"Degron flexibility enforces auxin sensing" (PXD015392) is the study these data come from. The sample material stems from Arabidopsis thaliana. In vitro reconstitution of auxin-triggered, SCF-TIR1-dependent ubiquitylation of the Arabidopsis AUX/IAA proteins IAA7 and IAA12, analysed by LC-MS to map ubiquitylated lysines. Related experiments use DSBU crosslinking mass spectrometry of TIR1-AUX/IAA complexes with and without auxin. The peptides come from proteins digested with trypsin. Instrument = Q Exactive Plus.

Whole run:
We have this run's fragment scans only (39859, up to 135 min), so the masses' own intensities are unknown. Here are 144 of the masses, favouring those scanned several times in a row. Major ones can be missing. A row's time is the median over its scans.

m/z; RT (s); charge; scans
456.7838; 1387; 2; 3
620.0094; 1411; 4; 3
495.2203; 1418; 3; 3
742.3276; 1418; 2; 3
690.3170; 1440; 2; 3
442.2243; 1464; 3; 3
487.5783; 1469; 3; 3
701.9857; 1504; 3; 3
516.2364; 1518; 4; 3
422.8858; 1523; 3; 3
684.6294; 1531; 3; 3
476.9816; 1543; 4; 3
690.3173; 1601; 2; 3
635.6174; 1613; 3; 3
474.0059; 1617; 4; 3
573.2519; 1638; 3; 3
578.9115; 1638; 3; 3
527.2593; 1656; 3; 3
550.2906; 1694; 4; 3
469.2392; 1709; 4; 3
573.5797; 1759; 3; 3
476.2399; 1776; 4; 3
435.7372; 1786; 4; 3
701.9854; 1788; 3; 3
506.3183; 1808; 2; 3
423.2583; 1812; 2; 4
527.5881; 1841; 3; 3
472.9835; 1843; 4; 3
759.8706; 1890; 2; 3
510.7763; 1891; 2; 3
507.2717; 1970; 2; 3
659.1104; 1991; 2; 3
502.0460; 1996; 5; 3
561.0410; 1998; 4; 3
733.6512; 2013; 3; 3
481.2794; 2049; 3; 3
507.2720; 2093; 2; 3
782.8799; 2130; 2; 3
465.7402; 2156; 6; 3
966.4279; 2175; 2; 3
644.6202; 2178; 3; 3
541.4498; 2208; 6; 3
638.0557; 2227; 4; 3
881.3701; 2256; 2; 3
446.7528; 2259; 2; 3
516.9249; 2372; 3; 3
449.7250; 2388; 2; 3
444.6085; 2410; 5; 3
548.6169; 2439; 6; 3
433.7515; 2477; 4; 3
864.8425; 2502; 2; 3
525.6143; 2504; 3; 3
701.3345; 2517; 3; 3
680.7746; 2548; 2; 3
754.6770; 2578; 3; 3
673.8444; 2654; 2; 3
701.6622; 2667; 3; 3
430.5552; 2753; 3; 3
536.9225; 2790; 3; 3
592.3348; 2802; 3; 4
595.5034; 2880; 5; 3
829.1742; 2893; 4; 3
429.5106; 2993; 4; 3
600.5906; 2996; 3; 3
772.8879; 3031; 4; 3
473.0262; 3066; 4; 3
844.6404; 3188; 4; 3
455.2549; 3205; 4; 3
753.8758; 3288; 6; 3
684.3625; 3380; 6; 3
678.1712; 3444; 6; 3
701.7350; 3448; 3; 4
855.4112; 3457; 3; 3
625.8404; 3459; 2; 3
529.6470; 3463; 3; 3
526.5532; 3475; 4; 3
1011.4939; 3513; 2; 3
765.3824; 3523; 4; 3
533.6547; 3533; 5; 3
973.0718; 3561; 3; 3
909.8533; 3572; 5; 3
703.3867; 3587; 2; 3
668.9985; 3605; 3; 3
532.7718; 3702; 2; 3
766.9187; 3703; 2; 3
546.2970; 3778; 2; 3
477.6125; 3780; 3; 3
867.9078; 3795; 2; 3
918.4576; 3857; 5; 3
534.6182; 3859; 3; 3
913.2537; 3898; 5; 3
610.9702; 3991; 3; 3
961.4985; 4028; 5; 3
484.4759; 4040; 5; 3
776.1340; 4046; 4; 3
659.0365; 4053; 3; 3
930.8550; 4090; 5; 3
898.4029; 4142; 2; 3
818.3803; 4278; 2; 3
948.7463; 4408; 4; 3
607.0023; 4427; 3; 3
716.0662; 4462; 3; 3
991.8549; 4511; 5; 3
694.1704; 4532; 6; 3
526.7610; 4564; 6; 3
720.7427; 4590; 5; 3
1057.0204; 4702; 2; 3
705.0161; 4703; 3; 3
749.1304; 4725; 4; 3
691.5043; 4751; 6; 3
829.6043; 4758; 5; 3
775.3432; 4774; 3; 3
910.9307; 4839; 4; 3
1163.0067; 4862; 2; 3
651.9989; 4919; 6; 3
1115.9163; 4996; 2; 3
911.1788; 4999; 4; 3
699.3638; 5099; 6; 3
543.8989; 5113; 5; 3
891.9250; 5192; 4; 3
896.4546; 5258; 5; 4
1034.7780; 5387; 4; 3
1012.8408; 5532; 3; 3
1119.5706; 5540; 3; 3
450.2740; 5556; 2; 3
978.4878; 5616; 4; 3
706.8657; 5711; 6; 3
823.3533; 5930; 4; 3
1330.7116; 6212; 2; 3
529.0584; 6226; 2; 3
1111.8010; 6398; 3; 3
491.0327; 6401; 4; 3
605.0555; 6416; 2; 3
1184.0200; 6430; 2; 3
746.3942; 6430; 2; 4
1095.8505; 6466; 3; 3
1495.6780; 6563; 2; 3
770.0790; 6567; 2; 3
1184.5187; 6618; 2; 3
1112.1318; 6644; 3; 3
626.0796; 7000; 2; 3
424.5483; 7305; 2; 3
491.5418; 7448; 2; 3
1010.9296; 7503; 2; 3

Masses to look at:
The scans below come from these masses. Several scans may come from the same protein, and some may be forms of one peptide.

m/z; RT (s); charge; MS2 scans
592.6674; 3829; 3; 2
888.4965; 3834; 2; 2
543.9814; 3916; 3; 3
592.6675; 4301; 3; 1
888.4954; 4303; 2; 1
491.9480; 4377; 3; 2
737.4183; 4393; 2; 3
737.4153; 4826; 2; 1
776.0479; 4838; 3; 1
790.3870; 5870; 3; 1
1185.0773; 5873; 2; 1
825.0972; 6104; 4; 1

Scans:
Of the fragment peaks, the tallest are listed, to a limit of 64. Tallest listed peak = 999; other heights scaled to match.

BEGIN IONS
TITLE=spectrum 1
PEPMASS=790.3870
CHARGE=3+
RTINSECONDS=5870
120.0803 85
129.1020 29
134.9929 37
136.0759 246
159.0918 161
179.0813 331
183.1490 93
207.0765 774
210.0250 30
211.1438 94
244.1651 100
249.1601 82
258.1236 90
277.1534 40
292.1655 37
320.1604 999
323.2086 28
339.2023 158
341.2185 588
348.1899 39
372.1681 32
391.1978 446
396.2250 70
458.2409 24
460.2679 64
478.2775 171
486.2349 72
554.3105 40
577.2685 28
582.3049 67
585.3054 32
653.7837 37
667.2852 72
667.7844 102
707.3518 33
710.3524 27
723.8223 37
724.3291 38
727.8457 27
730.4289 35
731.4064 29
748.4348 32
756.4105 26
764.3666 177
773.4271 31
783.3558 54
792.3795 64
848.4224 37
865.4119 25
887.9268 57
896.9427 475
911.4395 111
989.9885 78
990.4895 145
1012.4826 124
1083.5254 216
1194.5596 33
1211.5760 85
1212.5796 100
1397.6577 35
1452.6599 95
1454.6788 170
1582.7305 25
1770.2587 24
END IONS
Rank 1: (+43.01)-YIAWPLQGWQATFGGGDHPPK (probable)
Assignments: 244.1651 -> y2, 341.2185 -> y3, 478.2775 -> y4, 707.3518 -> y7, 764.3666 -> y8, 911.4395 -> y9, 1012.4826 -> y10, 1083.5254 -> y11, 1211.5760 -> y12, 1397.6577 -> y13, 1454.6788 -> y14, 727.8457 -> y14^2+, 1582.7305 -> y15, 848.4224 -> y16^2+, 896.9427 -> y17^2+, 989.9885 -> y18^2+, 207.0765 -> b1, 320.1604 -> b2, 391.1978 -> b3, 577.2685 -> b4, 129.1020 -> y1-18, 323.2086 -> y3-18, 460.2679 -> y4-18, 1194.5596 -> y12-17, 783.3558 -> y15-17^2+, 887.9268 -> y17-18^2+, 179.0813 -> a1, 292.1655 -> a2, 183.1490 -> internal PL-28, 211.1438 -> internal PL, 258.1236 -> internal AW, 339.2023 -> internal PLQ, 372.1681 -> internal QGW, 396.2250 -> internal PLQG, 582.3049 -> internal PLQGW, 120.0803 -> Imm-F, 136.0759 -> Imm-Y, 159.0918 -> Imm-W, 990.4895 -> y18^2+ 13C, 1212.5796 -> y12 13C

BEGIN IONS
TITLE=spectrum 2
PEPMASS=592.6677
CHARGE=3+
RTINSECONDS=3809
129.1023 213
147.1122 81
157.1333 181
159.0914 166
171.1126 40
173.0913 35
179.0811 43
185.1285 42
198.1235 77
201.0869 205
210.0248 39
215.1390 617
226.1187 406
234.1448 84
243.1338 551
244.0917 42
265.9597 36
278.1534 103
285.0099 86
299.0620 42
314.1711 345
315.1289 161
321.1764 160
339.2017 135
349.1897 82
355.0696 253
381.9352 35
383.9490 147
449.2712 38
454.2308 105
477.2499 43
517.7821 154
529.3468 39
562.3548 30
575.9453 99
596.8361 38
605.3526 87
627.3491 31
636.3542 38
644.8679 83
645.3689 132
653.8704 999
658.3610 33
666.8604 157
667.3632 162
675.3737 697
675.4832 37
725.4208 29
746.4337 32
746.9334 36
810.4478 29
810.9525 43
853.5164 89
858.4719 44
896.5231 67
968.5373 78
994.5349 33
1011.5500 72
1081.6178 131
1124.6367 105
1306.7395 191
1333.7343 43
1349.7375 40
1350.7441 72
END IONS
Rank 1: IEAIPQIDK(+43.01)YLKSSK (favoured)
Assignments: 147.1122 -> y1, 234.1448 -> y2, 321.1764 -> y3, 449.2712 -> y4, 562.3548 -> y5, 725.4208 -> y6, 896.5231 -> y7, 1011.5500 -> y8, 1124.6367 -> y9, 1349.7375 -> y11, 675.3737 -> y11^2+, 243.1338 -> b2, 314.1711 -> b3, 129.1023 -> y1-18, 666.8604 -> y11-17^2+, 517.7821 -> b9-17^2+, 215.1390 -> a2, 339.2017 -> internal IPQ, 454.2308 -> internal PQID, 667.3632 -> y11-17^2+ 13C

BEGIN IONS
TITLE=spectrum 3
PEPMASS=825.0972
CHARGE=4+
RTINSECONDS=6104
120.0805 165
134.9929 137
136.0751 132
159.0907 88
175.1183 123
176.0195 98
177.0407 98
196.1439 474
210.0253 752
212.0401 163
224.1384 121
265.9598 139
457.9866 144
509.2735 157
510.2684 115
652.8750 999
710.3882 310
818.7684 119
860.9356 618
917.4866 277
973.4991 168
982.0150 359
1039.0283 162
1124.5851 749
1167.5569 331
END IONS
Rank 1: unassigned

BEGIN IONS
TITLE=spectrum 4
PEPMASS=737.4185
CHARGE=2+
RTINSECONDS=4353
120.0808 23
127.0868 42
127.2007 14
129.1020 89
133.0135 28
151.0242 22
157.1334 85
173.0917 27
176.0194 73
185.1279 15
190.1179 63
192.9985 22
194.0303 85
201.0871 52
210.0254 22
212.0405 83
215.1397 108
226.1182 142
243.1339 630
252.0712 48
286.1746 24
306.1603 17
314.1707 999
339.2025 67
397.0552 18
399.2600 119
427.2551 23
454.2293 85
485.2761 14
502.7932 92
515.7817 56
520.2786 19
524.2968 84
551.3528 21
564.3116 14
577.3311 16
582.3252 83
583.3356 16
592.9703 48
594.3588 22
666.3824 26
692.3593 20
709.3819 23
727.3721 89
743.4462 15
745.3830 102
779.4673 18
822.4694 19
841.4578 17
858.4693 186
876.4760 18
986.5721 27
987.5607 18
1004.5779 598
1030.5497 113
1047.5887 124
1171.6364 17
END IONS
Rank 1: unassigned

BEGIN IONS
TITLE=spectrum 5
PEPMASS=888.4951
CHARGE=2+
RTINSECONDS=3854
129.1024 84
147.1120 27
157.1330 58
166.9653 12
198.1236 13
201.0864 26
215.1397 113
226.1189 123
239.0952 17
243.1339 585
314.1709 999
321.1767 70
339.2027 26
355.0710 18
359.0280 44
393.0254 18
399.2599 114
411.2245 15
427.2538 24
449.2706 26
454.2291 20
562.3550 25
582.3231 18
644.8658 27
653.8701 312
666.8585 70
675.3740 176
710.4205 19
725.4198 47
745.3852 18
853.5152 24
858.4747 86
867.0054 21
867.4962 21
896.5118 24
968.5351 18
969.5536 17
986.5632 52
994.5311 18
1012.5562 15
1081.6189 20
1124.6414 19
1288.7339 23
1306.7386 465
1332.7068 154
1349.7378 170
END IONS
Rank 1: unidentified

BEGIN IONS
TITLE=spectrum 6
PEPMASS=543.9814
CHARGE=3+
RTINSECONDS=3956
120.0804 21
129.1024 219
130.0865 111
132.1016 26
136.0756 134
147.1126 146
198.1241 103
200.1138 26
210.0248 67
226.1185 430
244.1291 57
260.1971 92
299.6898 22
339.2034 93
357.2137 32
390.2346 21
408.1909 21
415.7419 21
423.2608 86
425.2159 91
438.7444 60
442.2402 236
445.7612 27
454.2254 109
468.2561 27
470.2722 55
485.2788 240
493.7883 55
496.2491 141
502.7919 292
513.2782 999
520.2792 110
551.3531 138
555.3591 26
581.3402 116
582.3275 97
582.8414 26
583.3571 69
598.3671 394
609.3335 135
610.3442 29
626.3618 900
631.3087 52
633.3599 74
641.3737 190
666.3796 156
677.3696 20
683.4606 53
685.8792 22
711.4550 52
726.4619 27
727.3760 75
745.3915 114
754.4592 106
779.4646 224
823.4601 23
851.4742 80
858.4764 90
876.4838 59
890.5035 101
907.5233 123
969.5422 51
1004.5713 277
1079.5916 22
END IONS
Rank 1: (+43.01)-RIEAIPQIDKYLK (probable)
Assignments: 147.1126 -> y1, 260.1971 -> y2, 423.2608 -> y3, 551.3531 -> y4, 666.3796 -> y5, 779.4646 -> y6, 390.2346 -> y6^2+, 907.5233 -> y7, 1004.5713 -> y8, 502.7919 -> y8^2+, 200.1138 -> b1, 442.2402 -> b3, 513.2782 -> b4, 626.3618 -> b5, 851.4742 -> b7, 1079.5916 -> b9, 685.8792 -> b11^2+, 129.1024 -> y1-18, 130.0865 -> y1-17, 890.5035 -> y7-17, 493.7883 -> y8-18^2+, 425.2159 -> b3-17, 496.2491 -> b4-17, 609.3335 -> b5-17, 677.3696 -> b11-17^2+, 485.2788 -> a4, 598.3671 -> a5, 198.1241 -> internal PQ-28, 226.1185 -> internal PQ, 244.1291 -> internal DK, 339.2034 -> internal IPQ, 357.2137 -> internal IDK, 454.2254 -> internal PQID, 520.2792 -> internal IDKY, 582.3275 -> internal PQIDK, 745.3915 -> internal PQIDKY, 136.0756 -> Imm-Y

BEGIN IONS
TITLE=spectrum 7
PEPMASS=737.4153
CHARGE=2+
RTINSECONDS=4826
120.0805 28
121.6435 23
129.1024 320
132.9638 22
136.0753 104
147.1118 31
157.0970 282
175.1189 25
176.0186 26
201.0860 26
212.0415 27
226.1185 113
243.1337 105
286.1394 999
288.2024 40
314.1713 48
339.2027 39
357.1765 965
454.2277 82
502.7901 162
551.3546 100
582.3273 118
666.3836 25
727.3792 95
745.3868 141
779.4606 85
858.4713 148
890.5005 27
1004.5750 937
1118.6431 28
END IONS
Against scan 6, the neutral mass is about 156.11 Da lighter. The peaks in common include scan 6's y1, y4, y5, y6, y8 and y8^2+. Moved by the same mass: scan 6's b3 to 286.1394 (b2 here), b4 to 357.1765 (b3 here).
Rank 1: (+43.01)-IEAIPQIDKYLK (probable)
Assignments: 147.1118 -> y1, 551.3546 -> y4, 666.3836 -> y5, 779.4606 -> y6, 1004.5750 -> y8, 502.7901 -> y8^2+, 157.0970 -> b1, 286.1394 -> b2, 357.1765 -> b3, 890.5005 -> y7-17, 129.1024 -> a1, 201.0860 -> internal EA, 226.1185 -> internal PQ, 314.1713 -> internal EAI, 339.2027 -> internal IPQ, 454.2277 -> internal PQID, 582.3273 -> internal PQIDK, 745.3868 -> internal PQIDKY, 136.0753 -> Imm-Y

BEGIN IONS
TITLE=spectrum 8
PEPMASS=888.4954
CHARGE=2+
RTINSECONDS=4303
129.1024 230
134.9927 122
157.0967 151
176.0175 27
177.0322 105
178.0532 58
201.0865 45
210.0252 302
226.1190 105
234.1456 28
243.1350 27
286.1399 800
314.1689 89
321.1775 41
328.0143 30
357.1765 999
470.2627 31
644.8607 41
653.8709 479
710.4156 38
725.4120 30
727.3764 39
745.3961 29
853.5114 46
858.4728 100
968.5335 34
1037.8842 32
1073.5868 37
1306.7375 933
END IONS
Compared with scan 7, this peptide measures about 302.16 Da heavier. Shared peaks include that scan's b1, b2 and b3. Shifted by that mass, divided by the ion's charge: that scan's y4 to 853.5114 (y7 here), y5 to 968.5335 (y8 here), y8 to 1306.7375 (y11 here), y8^2+ to 653.8709 (y11^2+ here).
Rank 1: (+43.01)-IEAIPQIDKYLKSSK (probable)
Assignments: 234.1456 -> y2, 321.1775 -> y3, 725.4120 -> y6, 853.5114 -> y7, 968.5335 -> y8, 1306.7375 -> y11, 653.8709 -> y11^2+, 710.4156 -> y12^2+, 157.0967 -> b1, 286.1399 -> b2, 357.1765 -> b3, 470.2627 -> b4, 644.8607 -> y11-18^2+, 129.1024 -> a1, 201.0865 -> internal EA, 226.1190 -> internal PQ, 314.1689 -> internal EAI

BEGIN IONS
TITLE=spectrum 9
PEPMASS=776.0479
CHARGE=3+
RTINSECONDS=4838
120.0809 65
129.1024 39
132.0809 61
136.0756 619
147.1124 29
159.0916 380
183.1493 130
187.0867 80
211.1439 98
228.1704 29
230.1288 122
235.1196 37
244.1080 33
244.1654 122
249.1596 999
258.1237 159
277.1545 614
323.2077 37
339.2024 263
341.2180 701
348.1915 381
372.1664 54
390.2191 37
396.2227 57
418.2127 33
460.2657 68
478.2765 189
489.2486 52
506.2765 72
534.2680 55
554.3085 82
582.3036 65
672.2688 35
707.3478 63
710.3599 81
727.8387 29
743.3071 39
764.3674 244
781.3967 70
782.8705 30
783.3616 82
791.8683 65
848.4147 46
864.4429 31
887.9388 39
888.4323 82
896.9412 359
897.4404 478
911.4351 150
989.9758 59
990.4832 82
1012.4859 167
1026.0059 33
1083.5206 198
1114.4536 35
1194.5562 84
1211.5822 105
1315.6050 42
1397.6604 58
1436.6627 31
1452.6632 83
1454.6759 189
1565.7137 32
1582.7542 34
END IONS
Against scan 1, the neutral mass is about 43.02 Da lighter. Shared peaks include scan 1's y11, y12, y13, y14, y14^2+, y16^2+, y17^2+ and y18^2+.
Rank 1: YIAWPLQGWQATFGGGDHPPK (secure)
Assignments: 147.1124 -> y1, 244.1654 -> y2, 341.2180 -> y3, 478.2765 -> y4, 707.3478 -> y7, 764.3674 -> y8, 911.4351 -> y9, 1012.4859 -> y10, 1083.5206 -> y11, 1211.5822 -> y12, 1397.6604 -> y13, 1454.6759 -> y14, 727.8387 -> y14^2+, 791.8683 -> y15^2+, 848.4147 -> y16^2+, 896.9412 -> y17^2+, 989.9758 -> y18^2+, 277.1545 -> b2, 348.1915 -> b3, 534.2680 -> b4, 129.1024 -> y1-18, 323.2077 -> y3-18, 460.2657 -> y4-18, 1194.5562 -> y12-17, 1436.6627 -> y14-18, 1565.7137 -> y15-17, 782.8705 -> y15-18^2+, 783.3616 -> y15-17^2+, 887.9388 -> y17-18^2+, 888.4323 -> y17-17^2+, 249.1596 -> a2, 506.2765 -> a4, 183.1493 -> internal PL-28, 211.1439 -> internal PL, 230.1288 -> internal AW-28, 235.1196 -> internal HP, 244.1080 -> internal GW, 258.1237 -> internal AW, 339.2024 -> internal PLQ, 372.1664 -> internal QGW, 396.2227 -> internal PLQG, 582.3036 -> internal PLQGW, 710.3599 -> internal PLQGWQ, 120.0809 -> Imm-F, 136.0756 -> Imm-Y, 159.0916 -> Imm-W, 897.4404 -> y17^2+ 13C, 990.4832 -> y18^2+ 13C

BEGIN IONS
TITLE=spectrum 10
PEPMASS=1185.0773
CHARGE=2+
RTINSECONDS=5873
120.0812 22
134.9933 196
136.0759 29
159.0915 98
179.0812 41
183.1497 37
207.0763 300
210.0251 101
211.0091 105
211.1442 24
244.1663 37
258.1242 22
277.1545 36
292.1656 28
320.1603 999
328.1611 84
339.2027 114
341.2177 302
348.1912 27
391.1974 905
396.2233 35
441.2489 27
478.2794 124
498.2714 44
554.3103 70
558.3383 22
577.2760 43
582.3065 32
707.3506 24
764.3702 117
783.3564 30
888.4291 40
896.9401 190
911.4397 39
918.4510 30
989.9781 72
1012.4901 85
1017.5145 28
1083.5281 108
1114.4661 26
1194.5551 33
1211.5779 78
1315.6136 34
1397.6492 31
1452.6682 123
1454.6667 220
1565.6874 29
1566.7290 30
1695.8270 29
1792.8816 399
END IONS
The same neutral mass as scan 1, in a different charge state and at about the same time. Shared peaks include that scan's y9, y10, y11, y12, y13, y14, y17^2+ and y18^2+.
Rank 1: (+43.01)-YIAWPLQGWQATFGGGDHPPK (probable)
Assignments: 244.1663 -> y2, 341.2177 -> y3, 478.2794 -> y4, 707.3506 -> y7, 764.3702 -> y8, 911.4397 -> y9, 1012.4901 -> y10, 1083.5281 -> y11, 1211.5779 -> y12, 1397.6492 -> y13, 1454.6667 -> y14, 1695.8270 -> y16, 1792.8816 -> y17, 896.9401 -> y17^2+, 989.9781 -> y18^2+, 207.0763 -> b1, 320.1603 -> b2, 391.1974 -> b3, 577.2760 -> b4, 1194.5551 -> y12-17, 1565.6874 -> y15-17, 783.3564 -> y15-17^2+, 888.4291 -> y17-17^2+, 179.0812 -> a1, 292.1656 -> a2, 183.1497 -> internal PL-28, 211.1442 -> internal PL, 258.1242 -> internal AW, 339.2027 -> internal PLQ, 396.2233 -> internal PLQG, 582.3065 -> internal PLQGW, 120.0812 -> Imm-F, 136.0759 -> Imm-Y, 159.0915 -> Imm-W

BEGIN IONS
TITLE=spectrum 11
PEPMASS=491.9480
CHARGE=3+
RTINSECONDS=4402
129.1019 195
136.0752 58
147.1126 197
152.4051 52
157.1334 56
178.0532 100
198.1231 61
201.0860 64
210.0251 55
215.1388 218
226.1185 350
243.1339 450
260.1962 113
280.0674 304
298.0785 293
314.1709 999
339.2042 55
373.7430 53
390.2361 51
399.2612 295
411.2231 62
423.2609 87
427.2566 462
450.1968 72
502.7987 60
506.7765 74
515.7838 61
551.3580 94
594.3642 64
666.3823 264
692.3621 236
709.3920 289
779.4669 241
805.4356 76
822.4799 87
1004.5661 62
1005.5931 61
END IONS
Rank 1: none found

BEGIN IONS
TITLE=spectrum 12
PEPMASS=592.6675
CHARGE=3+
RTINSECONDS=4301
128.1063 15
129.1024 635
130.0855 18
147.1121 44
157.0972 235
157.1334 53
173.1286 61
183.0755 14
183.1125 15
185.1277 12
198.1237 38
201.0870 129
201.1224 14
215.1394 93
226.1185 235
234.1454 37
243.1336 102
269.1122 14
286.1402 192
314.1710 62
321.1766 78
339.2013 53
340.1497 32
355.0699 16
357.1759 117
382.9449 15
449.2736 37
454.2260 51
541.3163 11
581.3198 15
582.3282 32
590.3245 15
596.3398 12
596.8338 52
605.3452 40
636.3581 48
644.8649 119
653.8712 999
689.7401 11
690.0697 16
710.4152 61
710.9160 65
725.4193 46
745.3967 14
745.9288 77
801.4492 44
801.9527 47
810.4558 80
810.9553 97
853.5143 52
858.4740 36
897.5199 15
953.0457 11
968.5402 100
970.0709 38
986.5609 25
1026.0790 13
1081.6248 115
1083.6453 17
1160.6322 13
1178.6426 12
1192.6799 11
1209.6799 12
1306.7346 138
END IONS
The same neutral mass as scan 8, at another charge and at about the same time. Shared peaks include scan 8's y2, y3, y6, y7, y8, y11, y11^2+ and y12^2+.
Rank 1: (+43.01)-IEAIPQIDKYLKSSK (probable)
Assignments: 147.1121 -> y1, 234.1454 -> y2, 321.1766 -> y3, 449.2736 -> y4, 725.4193 -> y6, 853.5143 -> y7, 968.5402 -> y8, 1081.6248 -> y9, 541.3163 -> y9^2+, 1209.6799 -> y10, 605.3452 -> y10^2+, 1306.7346 -> y11, 653.8712 -> y11^2+, 710.4152 -> y12^2+, 745.9288 -> y13^2+, 810.4558 -> y14^2+, 157.0972 -> b1, 286.1402 -> b2, 357.1759 -> b3, 130.0855 -> y1-17, 596.3398 -> y10-18^2+, 596.8338 -> y10-17^2+, 644.8649 -> y11-18^2+, 801.4492 -> y14-18^2+, 129.1024 -> a1, 157.1334 -> internal AI-28, 183.0755 -> internal EA-18, 185.1277 -> internal AI, 198.1237 -> internal PQ-28, 201.0870 -> internal EA, 226.1185 -> internal PQ, 314.1710 -> internal EAI, 339.2013 -> internal IPQ, 454.2260 -> internal PQID, 582.3282 -> internal PQIDK, 710.9160 -> y12^2+ 13C, 801.9527 -> y14-18^2+ 13C, 810.9553 -> y14^2+ 13C

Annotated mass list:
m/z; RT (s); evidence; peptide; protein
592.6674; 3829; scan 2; IEAIPQIDK(+43.01)YLKSSK (uncertain); Glutathione S-transferase class-mu 26 kDa isozyme (P08515), if the peptide is right
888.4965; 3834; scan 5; unassigned; -
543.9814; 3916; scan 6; (+43.01)-RIEAIPQIDKYLK; Glutathione S-transferase class-mu 26 kDa isozyme (P08515)
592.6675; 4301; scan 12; (+43.01)-IEAIPQIDKYLKSSK; Glutathione S-transferase class-mu 26 kDa isozyme (P08515)
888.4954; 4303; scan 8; (+43.01)-IEAIPQIDKYLKSSK; Glutathione S-transferase class-mu 26 kDa isozyme (P08515)
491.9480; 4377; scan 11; unassigned; -
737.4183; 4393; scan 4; unassigned; -
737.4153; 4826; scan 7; (+43.01)-IEAIPQIDKYLK; Glutathione S-transferase class-mu 26 kDa isozyme (P08515)
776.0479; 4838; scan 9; YIAWPLQGWQATFGGGDHPPK; Glutathione S-transferase class-mu 26 kDa isozyme (P08515)
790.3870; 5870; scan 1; (+43.01)-YIAWPLQGWQATFGGGDHPPK; Glutathione S-transferase class-mu 26 kDa isozyme (P08515)
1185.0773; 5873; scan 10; (+43.01)-YIAWPLQGWQATFGGGDHPPK; Glutathione S-transferase class-mu 26 kDa isozyme (P08515)
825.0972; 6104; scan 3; unassigned; -

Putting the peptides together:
- Scans 1, 6, 7, 8, 9, 10 and 12: 4 peptides of Glutathione S-transferase class-mu 26 kDa isozyme (P08515, Schistosoma japonicum). These scans cover residues 182-218 of its 218 residues. Scan 2 may belong here too.